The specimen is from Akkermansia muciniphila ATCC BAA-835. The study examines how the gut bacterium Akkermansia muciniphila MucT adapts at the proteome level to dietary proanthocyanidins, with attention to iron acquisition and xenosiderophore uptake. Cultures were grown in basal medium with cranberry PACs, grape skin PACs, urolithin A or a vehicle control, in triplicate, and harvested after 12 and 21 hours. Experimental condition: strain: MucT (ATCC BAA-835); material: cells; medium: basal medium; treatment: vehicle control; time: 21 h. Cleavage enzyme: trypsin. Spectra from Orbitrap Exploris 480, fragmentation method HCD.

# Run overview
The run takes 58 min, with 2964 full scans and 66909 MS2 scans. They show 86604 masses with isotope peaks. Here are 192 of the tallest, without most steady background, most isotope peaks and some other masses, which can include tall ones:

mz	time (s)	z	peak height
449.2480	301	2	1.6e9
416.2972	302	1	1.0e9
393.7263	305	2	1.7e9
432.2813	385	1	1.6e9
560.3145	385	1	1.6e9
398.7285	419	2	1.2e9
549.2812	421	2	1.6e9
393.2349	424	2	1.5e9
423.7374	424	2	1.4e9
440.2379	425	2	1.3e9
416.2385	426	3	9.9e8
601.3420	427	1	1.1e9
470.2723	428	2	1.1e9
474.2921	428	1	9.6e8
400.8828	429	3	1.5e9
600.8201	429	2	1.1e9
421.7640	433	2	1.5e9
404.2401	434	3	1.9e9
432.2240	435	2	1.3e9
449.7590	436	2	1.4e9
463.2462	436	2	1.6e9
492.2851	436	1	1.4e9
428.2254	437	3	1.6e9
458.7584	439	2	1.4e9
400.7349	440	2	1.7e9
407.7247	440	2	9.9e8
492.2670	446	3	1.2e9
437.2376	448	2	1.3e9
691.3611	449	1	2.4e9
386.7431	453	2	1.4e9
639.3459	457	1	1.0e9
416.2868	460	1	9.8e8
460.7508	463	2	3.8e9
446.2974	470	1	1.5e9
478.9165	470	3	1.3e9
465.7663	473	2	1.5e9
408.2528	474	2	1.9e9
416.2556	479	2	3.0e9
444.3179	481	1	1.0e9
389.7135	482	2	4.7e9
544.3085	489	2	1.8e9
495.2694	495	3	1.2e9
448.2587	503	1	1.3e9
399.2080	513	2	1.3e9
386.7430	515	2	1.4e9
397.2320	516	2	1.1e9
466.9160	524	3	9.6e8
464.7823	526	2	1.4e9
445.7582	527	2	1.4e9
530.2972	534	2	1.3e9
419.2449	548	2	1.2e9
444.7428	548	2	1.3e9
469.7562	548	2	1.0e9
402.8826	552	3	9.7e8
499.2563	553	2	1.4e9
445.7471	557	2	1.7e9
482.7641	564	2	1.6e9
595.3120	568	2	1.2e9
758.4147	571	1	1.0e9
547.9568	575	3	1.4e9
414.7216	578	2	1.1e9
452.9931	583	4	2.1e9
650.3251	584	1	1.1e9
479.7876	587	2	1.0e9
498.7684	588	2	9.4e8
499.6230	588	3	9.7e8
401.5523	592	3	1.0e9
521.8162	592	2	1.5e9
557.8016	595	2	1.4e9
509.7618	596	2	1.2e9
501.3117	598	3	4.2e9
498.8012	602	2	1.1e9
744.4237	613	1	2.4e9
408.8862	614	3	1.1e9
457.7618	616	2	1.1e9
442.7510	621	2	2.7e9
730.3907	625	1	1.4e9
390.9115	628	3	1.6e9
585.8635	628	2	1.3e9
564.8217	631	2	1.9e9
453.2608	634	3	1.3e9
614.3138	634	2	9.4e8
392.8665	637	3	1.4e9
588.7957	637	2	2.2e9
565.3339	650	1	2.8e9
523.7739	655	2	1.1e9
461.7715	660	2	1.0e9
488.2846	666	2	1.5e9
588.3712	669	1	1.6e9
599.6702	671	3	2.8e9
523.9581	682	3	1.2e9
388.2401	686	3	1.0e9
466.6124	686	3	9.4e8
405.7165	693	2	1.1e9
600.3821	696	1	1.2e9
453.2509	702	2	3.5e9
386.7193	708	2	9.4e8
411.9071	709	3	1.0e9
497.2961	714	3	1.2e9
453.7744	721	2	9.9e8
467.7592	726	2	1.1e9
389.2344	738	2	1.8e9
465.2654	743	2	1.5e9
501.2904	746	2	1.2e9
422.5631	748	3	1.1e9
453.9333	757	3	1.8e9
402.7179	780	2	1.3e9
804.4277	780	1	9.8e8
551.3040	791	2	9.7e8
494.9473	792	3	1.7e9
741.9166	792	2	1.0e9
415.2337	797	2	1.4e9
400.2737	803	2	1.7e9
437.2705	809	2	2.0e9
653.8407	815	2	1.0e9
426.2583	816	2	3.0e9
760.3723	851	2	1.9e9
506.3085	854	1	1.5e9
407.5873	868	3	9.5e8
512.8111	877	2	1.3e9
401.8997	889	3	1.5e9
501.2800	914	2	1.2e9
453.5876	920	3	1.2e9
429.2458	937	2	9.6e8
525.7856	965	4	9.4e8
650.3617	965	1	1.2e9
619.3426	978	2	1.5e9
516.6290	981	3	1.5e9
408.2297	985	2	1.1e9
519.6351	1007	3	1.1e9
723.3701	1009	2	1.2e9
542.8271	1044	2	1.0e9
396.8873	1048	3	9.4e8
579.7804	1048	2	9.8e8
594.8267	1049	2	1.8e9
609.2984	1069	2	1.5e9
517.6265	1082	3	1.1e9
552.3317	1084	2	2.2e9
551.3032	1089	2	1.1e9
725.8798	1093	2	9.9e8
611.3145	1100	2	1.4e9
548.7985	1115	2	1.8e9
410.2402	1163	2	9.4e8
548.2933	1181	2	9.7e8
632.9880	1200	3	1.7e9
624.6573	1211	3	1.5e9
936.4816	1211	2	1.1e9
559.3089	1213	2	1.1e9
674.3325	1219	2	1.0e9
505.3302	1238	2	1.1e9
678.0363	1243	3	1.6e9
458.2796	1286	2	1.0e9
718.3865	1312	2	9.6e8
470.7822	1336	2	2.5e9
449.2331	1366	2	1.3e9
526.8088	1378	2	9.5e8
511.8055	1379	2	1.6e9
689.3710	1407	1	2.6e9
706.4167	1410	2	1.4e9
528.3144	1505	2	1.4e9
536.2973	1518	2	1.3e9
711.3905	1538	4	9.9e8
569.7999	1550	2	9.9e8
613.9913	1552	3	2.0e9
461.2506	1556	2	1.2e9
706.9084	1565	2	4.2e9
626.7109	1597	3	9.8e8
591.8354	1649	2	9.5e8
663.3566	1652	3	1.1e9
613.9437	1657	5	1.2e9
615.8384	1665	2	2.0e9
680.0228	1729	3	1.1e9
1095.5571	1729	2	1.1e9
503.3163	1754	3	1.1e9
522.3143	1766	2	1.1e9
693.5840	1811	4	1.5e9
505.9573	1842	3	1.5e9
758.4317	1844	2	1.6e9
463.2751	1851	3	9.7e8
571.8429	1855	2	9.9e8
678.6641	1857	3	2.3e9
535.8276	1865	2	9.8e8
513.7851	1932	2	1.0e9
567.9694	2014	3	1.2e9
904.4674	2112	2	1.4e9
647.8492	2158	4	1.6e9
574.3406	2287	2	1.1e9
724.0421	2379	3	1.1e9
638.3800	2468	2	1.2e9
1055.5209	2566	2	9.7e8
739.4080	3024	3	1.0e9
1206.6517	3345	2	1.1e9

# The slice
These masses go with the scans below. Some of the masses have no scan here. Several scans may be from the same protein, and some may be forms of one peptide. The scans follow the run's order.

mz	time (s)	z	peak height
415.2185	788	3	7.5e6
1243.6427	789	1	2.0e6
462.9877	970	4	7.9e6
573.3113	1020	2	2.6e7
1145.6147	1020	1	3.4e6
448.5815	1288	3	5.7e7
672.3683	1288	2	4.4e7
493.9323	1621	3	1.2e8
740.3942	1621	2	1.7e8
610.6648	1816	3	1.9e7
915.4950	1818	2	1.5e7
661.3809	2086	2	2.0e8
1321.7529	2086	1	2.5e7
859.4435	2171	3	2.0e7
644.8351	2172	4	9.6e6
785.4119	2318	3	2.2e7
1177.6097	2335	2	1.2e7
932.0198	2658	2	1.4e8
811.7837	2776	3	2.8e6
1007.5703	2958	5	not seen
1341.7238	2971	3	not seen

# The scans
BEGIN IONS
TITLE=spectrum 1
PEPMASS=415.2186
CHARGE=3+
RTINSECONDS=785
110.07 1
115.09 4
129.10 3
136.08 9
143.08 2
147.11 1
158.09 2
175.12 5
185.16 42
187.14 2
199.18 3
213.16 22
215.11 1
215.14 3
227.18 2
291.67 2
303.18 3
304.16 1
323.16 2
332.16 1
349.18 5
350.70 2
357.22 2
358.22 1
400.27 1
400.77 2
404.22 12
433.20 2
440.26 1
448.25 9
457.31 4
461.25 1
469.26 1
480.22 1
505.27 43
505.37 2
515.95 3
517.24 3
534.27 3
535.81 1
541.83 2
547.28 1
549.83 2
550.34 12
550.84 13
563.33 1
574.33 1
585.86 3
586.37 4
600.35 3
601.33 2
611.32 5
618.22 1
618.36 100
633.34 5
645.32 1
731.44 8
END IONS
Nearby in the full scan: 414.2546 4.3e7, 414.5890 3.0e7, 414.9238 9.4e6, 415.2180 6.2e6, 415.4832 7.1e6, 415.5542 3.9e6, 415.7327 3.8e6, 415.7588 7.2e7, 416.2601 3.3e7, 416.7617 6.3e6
Peptide call: KAGYNVYVSSR [fairly confident]
Source protein: ATP phosphoribosyltransferase (hisG, B2UR48)
What each peak is:
* 175.12 = y1
* 349.18 = y3
* 448.25 = y4
* 611.32 = y5
* 534.27 = b5
* 633.34 = b6
* 158.09 = y1-NH3
* 332.16 = y3-NH3
* 517.24 = b5-NH3
* 136.08 = immonium Y
Another precursor seems to contribute: VIITTAGR [z=2] - b2 213.16, y3 303.18, y4 404.22, y5 505.27, y6 618.36, y7 731.44

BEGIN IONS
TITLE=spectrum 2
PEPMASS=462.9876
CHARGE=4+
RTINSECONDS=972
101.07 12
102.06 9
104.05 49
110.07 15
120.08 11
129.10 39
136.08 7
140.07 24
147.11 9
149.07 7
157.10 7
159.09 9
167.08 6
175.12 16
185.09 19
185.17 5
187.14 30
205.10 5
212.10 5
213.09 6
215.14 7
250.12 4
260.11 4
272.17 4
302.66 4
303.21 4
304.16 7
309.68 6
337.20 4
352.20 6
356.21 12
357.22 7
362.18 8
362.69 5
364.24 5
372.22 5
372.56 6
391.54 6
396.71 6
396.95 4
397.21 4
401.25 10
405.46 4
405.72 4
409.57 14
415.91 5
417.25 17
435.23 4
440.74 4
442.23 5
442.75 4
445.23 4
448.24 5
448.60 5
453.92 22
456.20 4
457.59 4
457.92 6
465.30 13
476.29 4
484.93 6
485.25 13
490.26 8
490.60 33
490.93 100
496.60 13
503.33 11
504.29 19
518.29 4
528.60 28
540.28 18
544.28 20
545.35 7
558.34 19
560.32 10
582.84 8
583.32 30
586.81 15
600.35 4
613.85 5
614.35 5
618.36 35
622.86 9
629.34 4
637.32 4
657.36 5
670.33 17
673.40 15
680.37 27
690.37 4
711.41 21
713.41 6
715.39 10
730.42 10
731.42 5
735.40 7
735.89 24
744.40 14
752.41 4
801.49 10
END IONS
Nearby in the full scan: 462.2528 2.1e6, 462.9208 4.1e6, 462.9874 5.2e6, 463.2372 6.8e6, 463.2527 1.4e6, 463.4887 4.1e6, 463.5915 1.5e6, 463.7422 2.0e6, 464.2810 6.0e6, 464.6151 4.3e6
Peptide call: ETMQDEWKKQKLER [confident]
Source protein: ATP phosphoribosyltransferase (hisG, B2UR48)
What each peak is:
* 175.12 = y1
* 304.16 = y2
* 417.25 = y3
* 673.40 = y5
* 337.20 = y5 2+
* 801.49 = y6
* 401.25 = y6 2+
* 465.30 = y7 2+
* 558.34 = y8 2+
* 372.56 = y8 3+
* 622.86 = y9 2+
* 680.37 = y10 2+
* 453.92 = y10 3+
* 744.40 = y11 2+
* 496.60 = y11 3+
* 540.28 = y12 3+
* 405.46 = y12 4+
* 613.85 = y9-H2O 2+
* 614.35 = y9-NH3 2+
* 735.40 = y11-H2O 2+
* 735.89 = y11-NH3 2+
* 213.09 = b2-H2O
* 102.06 = a1
* 101.07 = immonium Q
* 104.05 = immonium M
* 159.09 = immonium W
* 405.72 = y12 4+ M+1
Another precursor seems to contribute: TLHFNGVDTVRK [z=3] - y1 147.11, b2 215.14, y2 303.21, b3 352.20, y4 503.33, y5 618.36, b6 670.33

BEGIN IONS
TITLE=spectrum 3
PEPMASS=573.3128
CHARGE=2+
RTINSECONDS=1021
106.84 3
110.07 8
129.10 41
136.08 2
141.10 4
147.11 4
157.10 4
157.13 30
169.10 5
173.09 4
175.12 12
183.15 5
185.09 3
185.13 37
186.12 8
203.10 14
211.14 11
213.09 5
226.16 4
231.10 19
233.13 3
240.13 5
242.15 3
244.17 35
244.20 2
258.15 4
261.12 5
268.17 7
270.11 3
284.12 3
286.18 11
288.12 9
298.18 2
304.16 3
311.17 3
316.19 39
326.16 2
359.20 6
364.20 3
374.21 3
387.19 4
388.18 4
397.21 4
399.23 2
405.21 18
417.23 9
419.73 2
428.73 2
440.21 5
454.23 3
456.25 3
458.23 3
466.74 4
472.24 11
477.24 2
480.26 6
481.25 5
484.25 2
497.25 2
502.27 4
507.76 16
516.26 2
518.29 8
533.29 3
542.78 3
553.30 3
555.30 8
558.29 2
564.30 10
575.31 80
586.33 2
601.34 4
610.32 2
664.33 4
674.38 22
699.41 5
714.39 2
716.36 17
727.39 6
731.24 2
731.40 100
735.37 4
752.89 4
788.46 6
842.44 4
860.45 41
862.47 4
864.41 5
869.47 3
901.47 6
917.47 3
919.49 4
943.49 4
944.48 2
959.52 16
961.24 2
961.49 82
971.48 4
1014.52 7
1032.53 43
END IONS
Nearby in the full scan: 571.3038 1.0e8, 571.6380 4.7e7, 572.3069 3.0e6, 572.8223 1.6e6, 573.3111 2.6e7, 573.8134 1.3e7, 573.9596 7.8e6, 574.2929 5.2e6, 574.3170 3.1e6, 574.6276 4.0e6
Peptide call: IATEGVGITER [confident]
Source protein: ATP phosphoribosyltransferase (hisG, B2UR48)
What each peak is:
* 175.12 = y1
* 304.16 = y2
* 405.21 = y3
* 518.29 = y4
* 575.31 = y5
* 674.38 = y6
* 731.40 = y7
* 860.45 = y8
* 961.49 = y9
* 481.25 = y9 2+
* 1032.53 = y10
* 185.13 = b2
* 286.18 = b3
* 472.24 = b5
* 388.18 = y3-NH3
* 558.29 = y5-NH3
* 842.44 = y8-H2O
* 943.49 = y9-H2O
* 1014.52 = y10-H2O
* 507.76 = y10-H2O 2+
* 268.17 = b3-H2O
* 397.21 = b4-H2O
* 454.23 = b5-H2O
* 553.30 = b6-H2O
* 610.32 = b7-H2O
* 157.13 = a2
* 564.30 = precursor-H2O 2+
* 129.10 = int(GV-CO)
* 157.10 = int(GV)
* 173.09 = int(AT)
* 203.10 = int(TE-CO)
* 213.09 = int(TE-H2O)
* 231.10 = int(TE)
* 270.11 = int(TEG-H2O)
* 288.12 = int(TEG)
* 387.19 = int(TEGV)

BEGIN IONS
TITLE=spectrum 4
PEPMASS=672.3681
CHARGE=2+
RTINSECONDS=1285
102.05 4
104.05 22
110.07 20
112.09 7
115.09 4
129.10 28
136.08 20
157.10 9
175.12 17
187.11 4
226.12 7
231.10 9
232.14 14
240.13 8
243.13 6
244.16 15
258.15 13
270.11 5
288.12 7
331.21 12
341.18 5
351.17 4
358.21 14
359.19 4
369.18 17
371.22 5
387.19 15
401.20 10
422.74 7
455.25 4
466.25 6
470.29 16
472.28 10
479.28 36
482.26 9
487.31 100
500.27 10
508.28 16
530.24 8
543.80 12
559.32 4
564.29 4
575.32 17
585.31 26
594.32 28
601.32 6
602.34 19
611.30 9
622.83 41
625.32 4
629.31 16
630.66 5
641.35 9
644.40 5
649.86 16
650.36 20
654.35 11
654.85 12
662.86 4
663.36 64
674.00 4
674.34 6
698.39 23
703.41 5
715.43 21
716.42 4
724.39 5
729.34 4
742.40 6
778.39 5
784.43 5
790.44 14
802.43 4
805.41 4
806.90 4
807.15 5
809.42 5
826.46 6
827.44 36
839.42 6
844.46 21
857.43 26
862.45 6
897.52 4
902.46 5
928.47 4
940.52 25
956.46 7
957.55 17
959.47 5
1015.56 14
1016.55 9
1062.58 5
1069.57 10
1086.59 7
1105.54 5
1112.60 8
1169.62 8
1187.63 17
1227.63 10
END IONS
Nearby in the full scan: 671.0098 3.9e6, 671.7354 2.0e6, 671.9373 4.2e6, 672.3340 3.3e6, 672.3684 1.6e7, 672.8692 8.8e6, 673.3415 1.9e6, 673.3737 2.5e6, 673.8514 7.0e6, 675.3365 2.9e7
Peptide call: VGTELEIDVRGR [confident]
Source protein: Aminomethyltransferase (gcvT, B2UNH2)
What each peak is:
* 175.12 = y1
* 232.14 = y2
* 487.31 = y4
* 602.34 = y5
* 715.43 = y6
* 358.21 = y6 2+
* 844.46 = y7
* 422.74 = y7 2+
* 957.55 = y8
* 479.28 = y8 2+
* 1086.59 = y9
* 543.80 = y9 2+
* 1187.63 = y10
* 594.32 = y10 2+
* 622.83 = y11 2+
* 157.10 = b2
* 258.15 = b3
* 387.19 = b4
* 500.27 = b5
* 629.31 = b6
* 742.40 = b7
* 857.43 = b8
* 1112.60 = b10
* 1169.62 = b11
* 585.31 = b11 2+
* 371.22 = y3-NH3
* 470.29 = y4-NH3
* 698.39 = y6-NH3
* 826.46 = y7-H2O
* 827.44 = y7-NH3
* 940.52 = y8-NH3
* 1069.57 = y9-NH3
* 1227.63 = y11-NH3
* 240.13 = b3-H2O
* 369.18 = b4-H2O
* 482.26 = b5-H2O
* 611.30 = b6-H2O
* 724.39 = b7-H2O
* 839.42 = b8-H2O
* 129.10 = a2
* 359.19 = a4
* 472.28 = a5
* 663.36 = precursor-H2O 2+
* 231.10 = int(TE)
* 243.13 = int(EL)
* 270.11 = int(GTE-H2O)
* 288.12 = int(GTE)
* 401.20 = int(GTEL)
* 102.05 = immonium E
* 112.09 = immonium R-NH3

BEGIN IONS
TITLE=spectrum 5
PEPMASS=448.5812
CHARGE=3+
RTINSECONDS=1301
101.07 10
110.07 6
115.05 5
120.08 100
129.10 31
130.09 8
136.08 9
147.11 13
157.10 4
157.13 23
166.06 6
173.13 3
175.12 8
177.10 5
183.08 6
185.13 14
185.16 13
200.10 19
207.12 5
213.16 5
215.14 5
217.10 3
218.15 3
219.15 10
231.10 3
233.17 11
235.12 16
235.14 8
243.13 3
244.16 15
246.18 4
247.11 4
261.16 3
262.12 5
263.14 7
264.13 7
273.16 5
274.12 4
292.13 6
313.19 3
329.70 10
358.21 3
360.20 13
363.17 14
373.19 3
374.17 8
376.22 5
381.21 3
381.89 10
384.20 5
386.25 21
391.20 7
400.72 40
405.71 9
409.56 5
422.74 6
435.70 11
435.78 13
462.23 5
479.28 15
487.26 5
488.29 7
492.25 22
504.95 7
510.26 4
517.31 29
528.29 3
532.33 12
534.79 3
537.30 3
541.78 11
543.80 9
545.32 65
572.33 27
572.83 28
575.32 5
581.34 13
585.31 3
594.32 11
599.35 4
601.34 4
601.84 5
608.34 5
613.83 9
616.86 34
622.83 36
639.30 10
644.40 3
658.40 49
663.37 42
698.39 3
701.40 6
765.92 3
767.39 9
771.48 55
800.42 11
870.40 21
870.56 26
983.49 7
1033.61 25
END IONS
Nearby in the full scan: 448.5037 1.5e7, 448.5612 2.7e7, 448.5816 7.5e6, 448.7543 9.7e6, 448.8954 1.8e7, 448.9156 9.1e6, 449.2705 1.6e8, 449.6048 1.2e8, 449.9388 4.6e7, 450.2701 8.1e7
The same neutral mass as scan 4, at another charge and at about the same time. Shared peaks include that scan's b11 2+, y1, y6 2+, y7 2+, y8 2+, y9 2+, y10 2+ and y11 2+.
Peptide call: VGTELEIDVRGR [fairly confident]
Source protein: Aminomethyltransferase (gcvT, B2UNH2)
What each peak is:
* 175.12 = y1
* 244.16 = y4 2+
* 358.21 = y6 2+
* 422.74 = y7 2+
* 479.28 = y8 2+
* 543.80 = y9 2+
* 594.32 = y10 2+
* 622.83 = y11 2+
* 157.10 = b2
* 585.31 = b11 2+
* 698.39 = y6-NH3
* 613.83 = y11-H2O 2+
* 129.10 = a2
Another precursor seems to contribute: GGFVICKEEYAK [z=3] - b2 115.05, y1 147.11, y2 218.15, b3 262.12, y3 381.21, y4 510.26, y5 639.30, y6 767.39, y7 870.40, y8 983.49

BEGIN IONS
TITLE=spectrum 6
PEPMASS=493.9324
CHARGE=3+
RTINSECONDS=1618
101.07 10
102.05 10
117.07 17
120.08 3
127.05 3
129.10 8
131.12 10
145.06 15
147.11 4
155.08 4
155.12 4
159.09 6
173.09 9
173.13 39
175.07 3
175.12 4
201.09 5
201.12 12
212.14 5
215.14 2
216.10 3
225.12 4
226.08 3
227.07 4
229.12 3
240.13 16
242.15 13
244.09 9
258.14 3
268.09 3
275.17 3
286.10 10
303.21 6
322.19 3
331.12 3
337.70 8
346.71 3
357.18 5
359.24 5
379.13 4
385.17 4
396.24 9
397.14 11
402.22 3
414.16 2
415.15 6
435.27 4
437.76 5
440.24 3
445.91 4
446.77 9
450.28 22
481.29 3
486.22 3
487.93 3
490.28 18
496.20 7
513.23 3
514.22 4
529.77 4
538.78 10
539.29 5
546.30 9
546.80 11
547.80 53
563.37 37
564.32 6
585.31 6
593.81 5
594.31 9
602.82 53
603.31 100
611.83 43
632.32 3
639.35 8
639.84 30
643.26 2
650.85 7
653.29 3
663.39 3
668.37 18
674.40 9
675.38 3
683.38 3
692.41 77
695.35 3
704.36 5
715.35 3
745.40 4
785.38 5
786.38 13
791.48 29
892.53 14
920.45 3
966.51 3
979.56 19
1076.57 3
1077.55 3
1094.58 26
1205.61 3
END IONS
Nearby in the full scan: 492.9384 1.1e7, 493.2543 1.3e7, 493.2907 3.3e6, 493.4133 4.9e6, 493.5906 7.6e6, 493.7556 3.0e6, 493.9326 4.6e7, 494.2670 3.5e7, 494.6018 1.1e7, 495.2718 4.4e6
Peptide call: GSLQDSTVELFRK [confident]
Source protein: ATP phosphoribosyltransferase (hisG, B2UR48)
What each peak is:
* 147.11 = y1
* 303.21 = y2
* 450.28 = y3
* 563.37 = y4
* 692.41 = y5
* 346.71 = y5 2+
* 791.48 = y6
* 396.24 = y6 2+
* 892.53 = y7
* 446.77 = y7 2+
* 979.56 = y8
* 490.28 = y8 2+
* 1094.58 = y9
* 547.80 = y9 2+
* 611.83 = y10 2+
* 668.37 = y11 2+
* 445.91 = y11 3+
* 145.06 = b2
* 258.14 = b3
* 129.10 = y1-H2O
* 674.40 = y5-H2O
* 675.38 = y5-NH3
* 337.70 = y5-H2O 2+
* 437.76 = y7-H2O 2+
* 1076.57 = y9-H2O
* 1077.55 = y9-NH3
* 539.29 = y9-NH3 2+
* 1205.61 = y10-NH3
* 602.82 = y10-H2O 2+
* 603.31 = y10-NH3 2+
* 127.05 = b2-H2O
* 240.13 = b3-H2O
* 117.07 = a2
* 487.93 = precursor-H2O 3+
* 173.13 = int(SL-CO)
* 201.12 = int(SL)
* 216.10 = int(QD-CO)
* 229.12 = int(VE)
* 242.15 = int(LQ)
* 244.09 = int(QD)
* 331.12 = int(QDS)
* 357.18 = int(LQD)
* 546.30 = int(ELFR)
* 101.07 = immonium Q
* 102.05 = immonium E
* 120.08 = immonium F

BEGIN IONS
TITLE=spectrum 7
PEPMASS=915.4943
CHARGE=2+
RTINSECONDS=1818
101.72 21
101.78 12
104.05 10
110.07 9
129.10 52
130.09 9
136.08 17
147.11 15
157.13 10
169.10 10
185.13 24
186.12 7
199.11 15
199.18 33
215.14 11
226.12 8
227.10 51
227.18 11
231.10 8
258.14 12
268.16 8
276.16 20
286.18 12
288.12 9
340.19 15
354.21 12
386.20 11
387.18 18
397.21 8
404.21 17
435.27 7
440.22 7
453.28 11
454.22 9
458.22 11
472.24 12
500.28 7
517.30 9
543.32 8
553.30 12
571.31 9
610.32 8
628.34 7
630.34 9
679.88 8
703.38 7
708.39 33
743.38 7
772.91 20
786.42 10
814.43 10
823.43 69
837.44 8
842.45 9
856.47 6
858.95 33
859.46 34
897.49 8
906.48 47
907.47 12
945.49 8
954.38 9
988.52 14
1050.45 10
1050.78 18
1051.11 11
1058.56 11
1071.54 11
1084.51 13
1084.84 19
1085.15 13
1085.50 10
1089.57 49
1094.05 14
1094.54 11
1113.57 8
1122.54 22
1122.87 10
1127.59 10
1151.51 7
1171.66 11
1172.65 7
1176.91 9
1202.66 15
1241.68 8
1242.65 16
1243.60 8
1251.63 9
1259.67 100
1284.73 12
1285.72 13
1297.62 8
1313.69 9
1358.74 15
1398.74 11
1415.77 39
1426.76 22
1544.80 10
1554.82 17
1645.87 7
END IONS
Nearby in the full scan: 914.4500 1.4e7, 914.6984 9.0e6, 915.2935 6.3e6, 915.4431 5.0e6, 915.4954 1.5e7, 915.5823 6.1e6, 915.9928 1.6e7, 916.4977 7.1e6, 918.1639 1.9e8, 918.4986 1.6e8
Compared with scan 3, the neutral mass is about 684.36 Da heavier. Recurring here: scan 3's b2, b3 and b5. Shifted by that mass: that scan's y2 to 988.52 (y7 here), y3 to 1089.57 (y8 here), y4 to 1202.66 (y9 here), y5 to 1259.67 (y10 here), y6 to 1358.74 (y11 here).
Peptide call: IATEGVGITERWLQEK [confident]
Source protein: ATP phosphoribosyltransferase (hisG, B2UR48)
What each peak is:
* 147.11 = y1
* 276.16 = y2
* 404.21 = y3
* 517.30 = y4
* 703.38 = y5
* 988.52 = y7
* 1089.57 = y8
* 1202.66 = y9
* 1259.67 = y10
* 630.34 = y10 2+
* 1358.74 = y11
* 679.88 = y11 2+
* 1415.77 = y12
* 708.39 = y12 2+
* 1544.80 = y13
* 772.91 = y13 2+
* 1645.87 = y14
* 823.43 = y14 2+
* 858.95 = y15 2+
* 185.13 = b2
* 286.18 = b3
* 472.24 = b5
* 571.31 = b6
* 628.34 = b7
* 1127.59 = b11
* 1313.69 = b12
* 1426.76 = b13
* 1554.82 = b14
* 129.10 = y1-H2O
* 130.09 = y1-NH3
* 258.14 = y2-H2O
* 386.20 = y3-H2O
* 387.18 = y3-NH3
* 1241.68 = y10-H2O
* 1242.65 = y10-NH3
* 1398.74 = y12-NH3
* 814.43 = y14-H2O 2+
* 268.16 = b3-H2O
* 397.21 = b4-H2O
* 553.30 = b6-H2O
* 610.32 = b7-H2O
* 157.13 = a2
* 543.32 = a6
* 906.48 = precursor-H2O 2+
* 215.14 = int(IT)
* 231.10 = int(TE)
* 288.12 = int(TEG)
* 500.28 = int(ITER)

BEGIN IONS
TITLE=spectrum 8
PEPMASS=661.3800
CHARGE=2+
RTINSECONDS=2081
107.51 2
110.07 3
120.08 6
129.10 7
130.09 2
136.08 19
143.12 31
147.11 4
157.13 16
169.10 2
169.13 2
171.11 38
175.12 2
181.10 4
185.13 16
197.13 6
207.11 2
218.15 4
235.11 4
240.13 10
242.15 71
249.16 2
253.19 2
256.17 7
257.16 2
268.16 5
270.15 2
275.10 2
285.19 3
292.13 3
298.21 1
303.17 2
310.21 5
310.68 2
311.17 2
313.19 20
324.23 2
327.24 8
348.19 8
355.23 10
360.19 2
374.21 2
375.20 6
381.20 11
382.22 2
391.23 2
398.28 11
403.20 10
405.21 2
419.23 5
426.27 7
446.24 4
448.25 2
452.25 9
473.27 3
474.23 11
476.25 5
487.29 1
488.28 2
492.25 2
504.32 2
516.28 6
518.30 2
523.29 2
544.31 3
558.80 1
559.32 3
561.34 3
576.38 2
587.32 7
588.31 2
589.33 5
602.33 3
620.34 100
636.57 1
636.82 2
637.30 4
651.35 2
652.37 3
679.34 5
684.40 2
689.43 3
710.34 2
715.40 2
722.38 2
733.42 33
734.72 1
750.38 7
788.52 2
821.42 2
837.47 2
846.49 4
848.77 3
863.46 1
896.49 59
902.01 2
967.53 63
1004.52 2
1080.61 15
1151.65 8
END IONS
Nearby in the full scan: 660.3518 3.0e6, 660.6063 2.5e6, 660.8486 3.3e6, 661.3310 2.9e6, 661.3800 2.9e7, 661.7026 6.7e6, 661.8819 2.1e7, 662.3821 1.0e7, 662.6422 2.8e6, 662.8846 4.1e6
Peptide call: GIALAYLPAAYAK [confident]
Source protein: Aminomethyltransferase (gcvT, B2UNH2)
What each peak is:
* 147.11 = y1
* 218.15 = y2
* 452.25 = y4
* 523.29 = y5
* 620.34 = y6
* 310.68 = y6 2+
* 733.42 = y7
* 896.49 = y8
* 967.53 = y9
* 1080.61 = y10
* 1151.65 = y11
* 171.11 = b2
* 242.15 = b3
* 355.23 = b4
* 426.27 = b5
* 589.33 = b6
* 129.10 = y1-H2O
* 130.09 = y1-NH3
* 684.40 = b7-H2O
* 143.12 = a2
* 327.24 = a4
* 398.28 = a5
* 561.34 = a6
* 652.37 = precursor-H2O 2+
* 157.13 = int(IA-CO)
* 169.10 = int(PA)
* 185.13 = int(IA)
* 207.11 = int(AY-CO)
* 235.11 = int(AY)
* 240.13 = int(PAA)
* 256.17 = int(ALA)
* 298.21 = int(IAL)
* 348.19 = int(LAY)
* 374.21 = int(YLP)
* 403.20 = int(PAAY)
* 419.23 = int(ALAY)
* 474.23 = int(PAAYA)
* 136.08 = immonium Y

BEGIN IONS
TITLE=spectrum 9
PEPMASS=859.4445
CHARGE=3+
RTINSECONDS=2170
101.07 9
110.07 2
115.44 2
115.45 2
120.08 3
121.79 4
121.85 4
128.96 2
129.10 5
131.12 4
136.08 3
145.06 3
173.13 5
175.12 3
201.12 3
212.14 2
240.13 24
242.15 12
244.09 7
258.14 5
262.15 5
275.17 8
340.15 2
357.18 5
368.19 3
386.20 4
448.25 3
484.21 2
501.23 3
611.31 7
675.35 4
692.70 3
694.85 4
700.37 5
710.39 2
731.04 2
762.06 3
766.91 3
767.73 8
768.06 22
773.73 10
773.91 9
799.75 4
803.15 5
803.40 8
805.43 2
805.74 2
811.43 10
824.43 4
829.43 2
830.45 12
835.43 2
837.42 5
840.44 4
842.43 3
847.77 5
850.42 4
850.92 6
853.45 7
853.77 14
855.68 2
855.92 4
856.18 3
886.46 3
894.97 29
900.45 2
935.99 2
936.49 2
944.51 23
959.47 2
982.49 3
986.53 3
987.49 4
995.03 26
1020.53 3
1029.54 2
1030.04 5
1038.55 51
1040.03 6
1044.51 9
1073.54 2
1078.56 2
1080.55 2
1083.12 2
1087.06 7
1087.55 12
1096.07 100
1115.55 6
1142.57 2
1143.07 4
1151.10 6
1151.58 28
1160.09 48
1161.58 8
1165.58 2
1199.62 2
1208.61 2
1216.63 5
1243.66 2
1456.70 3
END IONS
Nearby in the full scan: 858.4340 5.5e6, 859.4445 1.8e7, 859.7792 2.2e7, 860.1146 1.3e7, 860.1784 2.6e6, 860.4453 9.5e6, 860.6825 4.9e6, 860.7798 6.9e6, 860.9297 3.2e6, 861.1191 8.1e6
Compared with scan 6, the neutral mass is about 1096.54 Da heavier. The peaks in common include scan 6's b2 and b3. Moved by the same mass, divided by the ion's charge: that scan's y1 to 1243.66 (y11 here), y5 2+ to 894.97 (y15 2+ here), y6 2+ to 944.51 (y16 2+ here), y7 2+ to 995.03 (y17 2+ here), y8 2+ to 1038.55 (y18 2+ here).
Peptide call: GSLQDSTVELFRKAGYNVYVSSR [confident]
Source protein: ATP phosphoribosyltransferase (hisG, B2UR48)
What each peak is:
* 175.12 = y1
* 262.15 = y2
* 448.25 = y4
* 611.31 = y5
* 710.39 = y6
* 824.43 = y7
* 987.49 = y8
* 1044.51 = y9
* 1115.55 = y10
* 1243.66 = y11
* 700.37 = y12 2+
* 773.91 = y13 2+
* 830.45 = y14 2+
* 894.97 = y15 2+
* 944.51 = y16 2+
* 995.03 = y17 2+
* 1038.55 = y18 2+
* 1096.07 = y19 2+
* 1160.09 = y20 2+
* 773.73 = y20 3+
* 1216.63 = y21 2+
* 811.43 = y21 3+
* 840.44 = y22 3+
* 145.06 = b2
* 258.14 = b3
* 386.20 = b4
* 501.23 = b5
* 766.91 = b14 2+
* 886.46 = y15-NH3 2+
* 935.99 = y16-NH3 2+
* 986.53 = y17-NH3 2+
* 1029.54 = y18-H2O 2+
* 1030.04 = y18-NH3 2+
* 1087.06 = y19-H2O 2+
* 1087.55 = y19-NH3 2+
* 1151.10 = y20-H2O 2+
* 1151.58 = y20-NH3 2+
* 240.13 = b3-H2O
* 368.19 = b4-H2O
* 484.21 = b5-NH3
* 853.45 = precursor-H2O 3+
* 853.77 = precursor-NH3 3+
* 173.13 = int(SL-CO)
* 201.12 = int(SL)
* 242.15 = int(LQ)
* 244.09 = int(QD)
* 357.18 = int(LQD)
* 101.07 = immonium Q
* 120.08 = immonium F
* 136.08 = immonium Y
* 936.49 = y16-NH3 2+ M+1

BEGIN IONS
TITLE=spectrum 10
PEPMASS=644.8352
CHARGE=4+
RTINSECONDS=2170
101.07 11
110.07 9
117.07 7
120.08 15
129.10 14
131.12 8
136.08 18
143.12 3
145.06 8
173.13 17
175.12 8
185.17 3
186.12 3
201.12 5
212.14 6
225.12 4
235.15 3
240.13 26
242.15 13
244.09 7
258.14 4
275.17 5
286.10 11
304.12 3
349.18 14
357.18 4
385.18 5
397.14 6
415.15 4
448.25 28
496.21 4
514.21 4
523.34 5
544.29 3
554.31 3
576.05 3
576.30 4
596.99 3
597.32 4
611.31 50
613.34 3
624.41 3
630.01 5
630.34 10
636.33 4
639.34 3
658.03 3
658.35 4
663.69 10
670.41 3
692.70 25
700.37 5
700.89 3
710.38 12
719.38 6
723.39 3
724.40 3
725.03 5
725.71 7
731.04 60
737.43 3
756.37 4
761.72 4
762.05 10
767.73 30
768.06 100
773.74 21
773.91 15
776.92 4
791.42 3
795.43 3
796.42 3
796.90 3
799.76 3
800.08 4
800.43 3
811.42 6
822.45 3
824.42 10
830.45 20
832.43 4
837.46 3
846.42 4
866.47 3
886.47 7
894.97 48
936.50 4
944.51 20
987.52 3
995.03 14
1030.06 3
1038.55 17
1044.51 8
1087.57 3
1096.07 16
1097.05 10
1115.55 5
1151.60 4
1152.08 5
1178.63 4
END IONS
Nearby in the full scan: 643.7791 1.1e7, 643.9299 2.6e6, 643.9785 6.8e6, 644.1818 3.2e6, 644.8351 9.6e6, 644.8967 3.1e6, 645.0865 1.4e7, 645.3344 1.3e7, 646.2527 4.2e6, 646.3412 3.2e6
The same neutral mass as scan 9, at another charge and at about the same time. Recurring here: that scan's y14 2+, y15 2+, y16 2+, y17 2+, y18 2+, y19 2+, y20 3+ and y21 3+.
Peptide call: GSLQDSTVELFRKAGYNVYVSSR [confident]
Source protein: ATP phosphoribosyltransferase (hisG, B2UR48)
What each peak is:
* 175.12 = y1
* 349.18 = y3
* 448.25 = y4
* 611.31 = y5
* 710.38 = y6
* 824.42 = y7
* 1044.51 = y9
* 1115.55 = y10
* 700.37 = y12 2+
* 773.91 = y13 2+
* 830.45 = y14 2+
* 894.97 = y15 2+
* 596.99 = y15 3+
* 944.51 = y16 2+
* 630.01 = y16 3+
* 995.03 = y17 2+
* 663.69 = y17 3+
* 1038.55 = y18 2+
* 692.70 = y18 3+
* 1096.07 = y19 2+
* 731.04 = y19 3+
* 773.74 = y20 3+
* 811.42 = y21 3+
* 145.06 = b2
* 258.14 = b3
* 886.47 = y15-NH3 2+
* 240.13 = b3-H2O
* 117.07 = a2
* 173.13 = int(SL-CO)
* 201.12 = int(SL)
* 242.15 = int(LQ)
* 244.09 = int(QD)
* 286.10 = int(DST-H2O)
* 304.12 = int(DST)
* 357.18 = int(LQD)
* 101.07 = immonium Q
* 120.08 = immonium F
* 136.08 = immonium Y
* 597.32 = y15 3+ M+1
* 630.34 = y16 3+ M+1

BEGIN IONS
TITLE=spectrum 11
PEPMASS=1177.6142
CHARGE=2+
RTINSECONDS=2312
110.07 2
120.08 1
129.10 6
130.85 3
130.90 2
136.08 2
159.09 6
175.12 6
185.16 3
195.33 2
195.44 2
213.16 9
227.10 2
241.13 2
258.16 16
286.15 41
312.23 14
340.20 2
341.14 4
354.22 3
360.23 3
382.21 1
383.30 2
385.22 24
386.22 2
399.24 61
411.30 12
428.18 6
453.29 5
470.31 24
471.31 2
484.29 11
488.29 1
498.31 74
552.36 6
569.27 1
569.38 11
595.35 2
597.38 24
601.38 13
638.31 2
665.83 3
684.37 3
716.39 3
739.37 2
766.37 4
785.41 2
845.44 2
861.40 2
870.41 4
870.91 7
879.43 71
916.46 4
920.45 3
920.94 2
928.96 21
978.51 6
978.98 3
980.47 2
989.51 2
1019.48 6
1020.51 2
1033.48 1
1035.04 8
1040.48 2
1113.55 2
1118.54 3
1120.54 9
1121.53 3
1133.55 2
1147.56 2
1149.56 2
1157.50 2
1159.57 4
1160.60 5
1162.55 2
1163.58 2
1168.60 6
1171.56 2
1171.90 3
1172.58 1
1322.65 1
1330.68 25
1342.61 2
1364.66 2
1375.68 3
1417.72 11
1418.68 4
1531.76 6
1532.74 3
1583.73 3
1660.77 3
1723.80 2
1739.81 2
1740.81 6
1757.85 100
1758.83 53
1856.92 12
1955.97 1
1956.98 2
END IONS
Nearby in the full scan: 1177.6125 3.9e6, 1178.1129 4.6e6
Peptide call: WVLVVPENSPITCAEDLQGKR [confident]
Source protein: ATP phosphoribosyltransferase (hisG, B2UR48)
What each peak is:
* 175.12 = y1
* 360.23 = y3
* 488.29 = y4
* 601.38 = y5
* 716.39 = y6
* 845.44 = y7
* 1019.48 = y9
* 1120.54 = y10
* 1330.68 = y12
* 665.83 = y12 2+
* 1417.72 = y13
* 1531.76 = y14
* 766.37 = y14 2+
* 1660.77 = y15
* 1757.85 = y16
* 879.43 = y16 2+
* 1856.92 = y17
* 928.96 = y17 2+
* 1955.97 = y18
* 978.51 = y18 2+
* 1035.04 = y19 2+
* 286.15 = b2
* 399.24 = b3
* 498.31 = b4
* 597.38 = b5
* 1739.81 = y16-H2O
* 1740.81 = y16-NH3
* 870.41 = y16-H2O 2+
* 870.91 = y16-NH3 2+
* 920.45 = y17-NH3 2+
* 258.16 = a2
* 470.31 = a4
* 569.38 = a5
* 1168.60 = precursor-H2O 2+
* 185.16 = int(VL-CO)
* 213.16 = int(VL)
* 227.10 = int(PE)
* 312.23 = int(VLV)
* 341.14 = int(PEN)
* 411.30 = int(VLVV)
* 428.18 = int(PENS)
* 638.31 = int(PENSPI)
* 159.09 = immonium W
* 1956.98 = y18 M+1

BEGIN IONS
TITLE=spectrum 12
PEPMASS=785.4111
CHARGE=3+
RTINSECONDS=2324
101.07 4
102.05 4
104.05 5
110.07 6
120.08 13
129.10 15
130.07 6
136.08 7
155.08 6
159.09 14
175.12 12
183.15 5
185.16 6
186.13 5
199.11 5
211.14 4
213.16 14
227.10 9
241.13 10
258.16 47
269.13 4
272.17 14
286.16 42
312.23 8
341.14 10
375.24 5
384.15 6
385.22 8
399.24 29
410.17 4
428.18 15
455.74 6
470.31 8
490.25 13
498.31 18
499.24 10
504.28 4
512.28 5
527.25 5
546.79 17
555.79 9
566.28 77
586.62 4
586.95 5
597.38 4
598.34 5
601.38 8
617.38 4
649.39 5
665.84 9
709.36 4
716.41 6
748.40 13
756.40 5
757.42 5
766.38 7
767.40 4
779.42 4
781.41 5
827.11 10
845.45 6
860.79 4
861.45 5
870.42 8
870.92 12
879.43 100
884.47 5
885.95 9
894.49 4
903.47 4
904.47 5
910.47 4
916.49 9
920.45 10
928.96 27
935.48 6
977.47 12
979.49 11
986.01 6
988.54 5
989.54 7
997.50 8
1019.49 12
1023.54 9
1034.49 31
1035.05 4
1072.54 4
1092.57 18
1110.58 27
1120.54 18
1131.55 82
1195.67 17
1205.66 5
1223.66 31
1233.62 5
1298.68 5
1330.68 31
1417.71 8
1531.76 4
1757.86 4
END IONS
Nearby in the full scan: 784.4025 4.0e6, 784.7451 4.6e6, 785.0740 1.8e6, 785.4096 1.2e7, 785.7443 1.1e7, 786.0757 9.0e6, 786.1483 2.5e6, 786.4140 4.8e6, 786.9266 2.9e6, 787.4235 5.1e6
Same neutral mass as scan 11, at another charge and at about the same time. The peaks in common include scan 11's y12, y12 2+, y13, y14, y14 2+, y16, y16 2+ and y17 2+.
Peptide call: WVLVVPENSPITCAEDLQGKR [confident]
Source protein: ATP phosphoribosyltransferase (hisG, B2UR48)
What each peak is:
* 175.12 = y1
* 601.38 = y5
* 716.41 = y6
* 845.45 = y7
* 916.49 = y8
* 1019.49 = y9
* 1120.54 = y10
* 1233.62 = y11
* 1330.68 = y12
* 665.84 = y12 2+
* 1417.71 = y13
* 709.36 = y13 2+
* 1531.76 = y14
* 766.38 = y14 2+
* 1757.86 = y16
* 879.43 = y16 2+
* 928.96 = y17 2+
* 286.16 = b2
* 399.24 = b3
* 498.31 = b4
* 597.38 = b5
* 870.42 = y16-H2O 2+
* 870.92 = y16-NH3 2+
* 920.45 = y17-NH3 2+
* 258.16 = a2
* 470.31 = a4
* 312.23 = int(VLV)
* 341.14 = int(PEN)
* 428.18 = int(PENS)
* 101.07 = immonium Q
* 102.05 = immonium E
* 159.09 = immonium W

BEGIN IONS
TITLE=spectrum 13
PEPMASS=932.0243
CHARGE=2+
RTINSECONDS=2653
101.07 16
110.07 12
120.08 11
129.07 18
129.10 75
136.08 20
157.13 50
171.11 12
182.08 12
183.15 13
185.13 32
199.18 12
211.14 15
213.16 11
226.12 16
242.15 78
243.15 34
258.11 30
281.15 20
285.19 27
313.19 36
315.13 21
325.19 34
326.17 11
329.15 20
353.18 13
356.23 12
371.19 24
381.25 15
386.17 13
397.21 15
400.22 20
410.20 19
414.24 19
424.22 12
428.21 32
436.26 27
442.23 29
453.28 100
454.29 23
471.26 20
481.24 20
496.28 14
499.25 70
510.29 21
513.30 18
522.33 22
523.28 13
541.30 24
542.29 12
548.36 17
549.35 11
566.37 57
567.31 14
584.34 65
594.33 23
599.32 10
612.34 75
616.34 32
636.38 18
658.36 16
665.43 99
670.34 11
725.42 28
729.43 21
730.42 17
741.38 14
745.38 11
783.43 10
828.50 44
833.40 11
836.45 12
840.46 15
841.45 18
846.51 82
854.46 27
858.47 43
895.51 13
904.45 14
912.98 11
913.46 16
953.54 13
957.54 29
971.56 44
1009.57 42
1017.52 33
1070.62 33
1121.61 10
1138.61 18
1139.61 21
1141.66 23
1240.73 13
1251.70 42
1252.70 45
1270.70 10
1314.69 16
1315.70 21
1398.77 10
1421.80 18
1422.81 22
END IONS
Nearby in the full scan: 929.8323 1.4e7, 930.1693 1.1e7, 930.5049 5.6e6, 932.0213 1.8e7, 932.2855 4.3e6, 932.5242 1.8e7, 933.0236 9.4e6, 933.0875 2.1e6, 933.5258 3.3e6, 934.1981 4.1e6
Peptide call: ALGAEGIIEYPLNKLVY [fairly confident]
Source protein: ATP phosphoribosyltransferase (hisG, B2UR48)
What each peak is:
* 182.08 = y1
* 281.15 = y2
* 522.33 = y4
* 636.38 = y5
* 846.51 = y7
* 1009.57 = y8
* 1138.61 = y9
* 1251.70 = y10
* 1421.80 = y12
* 185.13 = b2
* 242.15 = b3
* 313.19 = b4
* 442.23 = b5
* 499.25 = b6
* 612.34 = b7
* 725.42 = b8
* 854.46 = b9
* 1017.52 = b10
* 424.22 = b5-H2O
* 481.24 = b6-H2O
* 594.33 = b7-H2O
* 836.45 = b9-H2O
* 783.43 = b15-NH3 2+
* 157.13 = a2
* 285.19 = a4
* 414.24 = a5
* 471.26 = a6
* 584.34 = a7
* 258.11 = int(GAE)
* 315.13 = int(GAEG)
* 325.19 = int(PLN)
* 356.23 = int(LNK)
* 371.19 = int(LGAE)
* 453.28 = int(PLNK)
* 566.37 = int(PLNKL)
* 665.43 = int(PLNKLV)
* 136.08 = immonium Y
* 1252.70 = y10 M+1
* 1422.81 = y12 M+1

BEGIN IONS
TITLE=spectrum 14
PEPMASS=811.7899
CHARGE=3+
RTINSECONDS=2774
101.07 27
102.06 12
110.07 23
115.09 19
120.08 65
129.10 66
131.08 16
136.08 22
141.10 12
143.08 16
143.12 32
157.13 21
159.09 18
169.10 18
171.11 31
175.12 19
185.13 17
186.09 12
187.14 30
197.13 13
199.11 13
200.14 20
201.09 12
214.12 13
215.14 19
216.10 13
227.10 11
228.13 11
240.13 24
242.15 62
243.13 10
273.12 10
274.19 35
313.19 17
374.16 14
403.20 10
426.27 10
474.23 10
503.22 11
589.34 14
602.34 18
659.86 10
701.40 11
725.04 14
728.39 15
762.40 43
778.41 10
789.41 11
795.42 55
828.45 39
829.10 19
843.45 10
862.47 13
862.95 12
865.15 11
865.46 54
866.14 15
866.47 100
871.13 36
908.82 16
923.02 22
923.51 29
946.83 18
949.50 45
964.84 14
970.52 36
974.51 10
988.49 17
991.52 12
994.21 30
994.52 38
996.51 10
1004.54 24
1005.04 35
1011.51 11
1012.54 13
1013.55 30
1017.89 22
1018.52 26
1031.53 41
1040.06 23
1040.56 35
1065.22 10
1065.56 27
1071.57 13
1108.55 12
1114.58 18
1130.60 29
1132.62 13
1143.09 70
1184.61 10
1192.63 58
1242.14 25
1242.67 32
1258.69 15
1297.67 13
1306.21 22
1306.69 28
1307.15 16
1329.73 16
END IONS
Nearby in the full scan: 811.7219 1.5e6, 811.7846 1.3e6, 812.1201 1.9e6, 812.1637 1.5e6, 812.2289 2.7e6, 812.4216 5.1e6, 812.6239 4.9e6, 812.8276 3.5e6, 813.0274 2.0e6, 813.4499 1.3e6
Compared with scan 8, the neutral mass is about 1111.60 Da heavier. Recurring here: that scan's b2, b3, b5 and b6. Shifted by that mass, divided by the ion's charge: scan 8's y1 to 1258.69 (y11 here), y2 to 1329.73 (y12 here), y6 2+ to 866.47 (y16 2+ here).
Peptide call: GIALAYLPAAYAKVGTELEIDVR [fairly confident]
Source protein: Aminomethyltransferase (gcvT, B2UNH2)
What each peak is:
* 175.12 = y1
* 274.19 = y2
* 974.51 = y8
* 1031.53 = y9
* 1130.60 = y10
* 1258.69 = y11
* 1329.73 = y12
* 866.47 = y16 2+
* 923.02 = y17 2+
* 1004.54 = y18 2+
* 1040.06 = y19 2+
* 171.11 = b2
* 242.15 = b3
* 426.27 = b5
* 589.34 = b6
* 1071.57 = b21-H2O 2+
* 143.12 = a2
* 240.13 = int(PAA)
* 403.20 = int(PAAY)
* 474.23 = int(PAAYA)
* 102.06 = immonium E
* 136.08 = immonium Y
* 1005.04 = y18 2+ M+1
* 1040.56 = y19 2+ M+1

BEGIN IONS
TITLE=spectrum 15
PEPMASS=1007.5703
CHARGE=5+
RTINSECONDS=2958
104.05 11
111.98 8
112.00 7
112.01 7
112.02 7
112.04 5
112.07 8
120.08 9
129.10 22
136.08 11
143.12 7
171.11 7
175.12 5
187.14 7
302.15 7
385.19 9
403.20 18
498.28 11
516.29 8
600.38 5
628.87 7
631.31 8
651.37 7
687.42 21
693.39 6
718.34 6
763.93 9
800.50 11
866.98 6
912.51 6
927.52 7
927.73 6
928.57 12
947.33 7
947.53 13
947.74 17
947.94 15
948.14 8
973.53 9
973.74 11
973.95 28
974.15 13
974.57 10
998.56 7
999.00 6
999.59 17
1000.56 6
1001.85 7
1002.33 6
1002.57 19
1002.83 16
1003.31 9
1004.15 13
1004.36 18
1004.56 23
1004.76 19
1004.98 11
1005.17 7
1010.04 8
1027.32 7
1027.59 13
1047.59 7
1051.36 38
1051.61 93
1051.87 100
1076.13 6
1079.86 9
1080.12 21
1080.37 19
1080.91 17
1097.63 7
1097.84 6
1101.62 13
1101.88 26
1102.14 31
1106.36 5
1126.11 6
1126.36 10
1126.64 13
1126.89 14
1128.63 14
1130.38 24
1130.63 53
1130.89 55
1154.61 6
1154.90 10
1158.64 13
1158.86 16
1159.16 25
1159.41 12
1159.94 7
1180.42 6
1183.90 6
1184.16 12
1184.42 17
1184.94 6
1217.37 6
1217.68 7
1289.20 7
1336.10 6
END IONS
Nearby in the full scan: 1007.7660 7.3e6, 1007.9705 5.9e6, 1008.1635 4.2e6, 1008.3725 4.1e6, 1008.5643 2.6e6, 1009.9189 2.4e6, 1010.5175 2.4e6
Peptide call: unidentified

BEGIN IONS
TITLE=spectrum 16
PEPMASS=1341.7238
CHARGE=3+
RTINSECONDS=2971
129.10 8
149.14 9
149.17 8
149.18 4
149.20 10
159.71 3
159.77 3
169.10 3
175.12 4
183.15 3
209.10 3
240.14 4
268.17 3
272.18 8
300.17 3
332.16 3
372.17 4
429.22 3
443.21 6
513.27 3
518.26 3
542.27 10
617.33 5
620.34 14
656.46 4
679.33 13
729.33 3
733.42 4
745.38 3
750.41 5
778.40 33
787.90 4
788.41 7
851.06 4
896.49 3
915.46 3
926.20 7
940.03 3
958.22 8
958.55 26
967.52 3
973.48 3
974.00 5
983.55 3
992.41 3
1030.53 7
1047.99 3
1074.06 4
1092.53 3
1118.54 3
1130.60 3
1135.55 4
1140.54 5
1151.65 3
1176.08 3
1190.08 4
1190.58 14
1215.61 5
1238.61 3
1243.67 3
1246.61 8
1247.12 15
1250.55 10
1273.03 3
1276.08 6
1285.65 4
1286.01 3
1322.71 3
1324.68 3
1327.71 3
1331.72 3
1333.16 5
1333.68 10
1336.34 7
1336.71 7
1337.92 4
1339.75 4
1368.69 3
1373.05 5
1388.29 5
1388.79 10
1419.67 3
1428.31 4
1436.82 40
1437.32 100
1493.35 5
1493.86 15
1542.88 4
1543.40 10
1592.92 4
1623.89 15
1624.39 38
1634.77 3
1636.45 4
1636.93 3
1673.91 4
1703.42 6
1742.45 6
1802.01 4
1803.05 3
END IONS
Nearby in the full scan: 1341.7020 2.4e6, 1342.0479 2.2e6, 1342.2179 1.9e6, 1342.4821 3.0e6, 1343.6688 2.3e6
Compared with scan 8, the neutral mass is about 2701.40 Da heavier. Recurring here: scan 8's y6, y7, y8, y9 and y11.
Peptide call: AHYAVHVPGGEAIGELTSGVLSPSLMKGIALAYLPAAYAK [fairly confident]
Source protein: Aminomethyltransferase (gcvT, B2UNH2)
What each peak is:
* 620.34 = y6
* 733.42 = y7
* 896.49 = y8
* 967.52 = y9
* 1151.65 = y11
* 209.10 = b2
* 372.17 = b3
* 443.21 = b4
* 542.27 = b5
* 679.33 = b6
* 778.40 = b7
* 1118.54 = b11
* 973.48 = b20 2+
* 129.10 = y1-H2O
* 750.41 = a7

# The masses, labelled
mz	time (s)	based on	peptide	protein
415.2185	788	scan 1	KAGYNVYVSSR	hisG
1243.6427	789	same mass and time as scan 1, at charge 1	KAGYNVYVSSR	hisG
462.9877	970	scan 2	ETMQDEWKKQKLER	hisG
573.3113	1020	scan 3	IATEGVGITER	hisG
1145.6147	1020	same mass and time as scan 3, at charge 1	IATEGVGITER	hisG
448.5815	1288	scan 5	VGTELEIDVRGR	gcvT
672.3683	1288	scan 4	VGTELEIDVRGR	gcvT
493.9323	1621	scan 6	GSLQDSTVELFRK	hisG
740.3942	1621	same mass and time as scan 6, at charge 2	GSLQDSTVELFRK	hisG
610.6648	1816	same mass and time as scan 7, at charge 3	IATEGVGITERWLQEK	hisG
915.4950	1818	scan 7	IATEGVGITERWLQEK	hisG
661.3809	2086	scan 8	GIALAYLPAAYAK	gcvT
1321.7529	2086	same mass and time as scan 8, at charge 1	GIALAYLPAAYAK	gcvT
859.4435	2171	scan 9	GSLQDSTVELFRKAGYNVYVSSR	hisG
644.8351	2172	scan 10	GSLQDSTVELFRKAGYNVYVSSR	hisG
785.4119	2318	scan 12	WVLVVPENSPITCAEDLQGKR	hisG
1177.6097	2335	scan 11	WVLVVPENSPITCAEDLQGKR	hisG
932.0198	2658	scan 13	ALGAEGIIEYPLNKLVY	hisG
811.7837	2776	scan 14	GIALAYLPAAYAKVGTELEIDVR	gcvT
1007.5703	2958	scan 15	not assigned	-
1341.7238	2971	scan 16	AHYAVHVPGGEAIGELTSGVLSPSLMKGIALAYLPAAYAK	gcvT

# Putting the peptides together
- Scans 1, 2, 3, 6, 7, 9, 10, 11, 12 and 13: 8 peptides of ATP phosphoribosyltransferase (hisG, B2UR48). These scans cover residues 12-34, 99-135, 192-205 and 275-291 of its 291 residues.
- Scans 4, 5, 8, 14 and 16: 4 peptides of Aminomethyltransferase (gcvT, B2UNH2). These scans cover residues 295-346 of its 361 residues.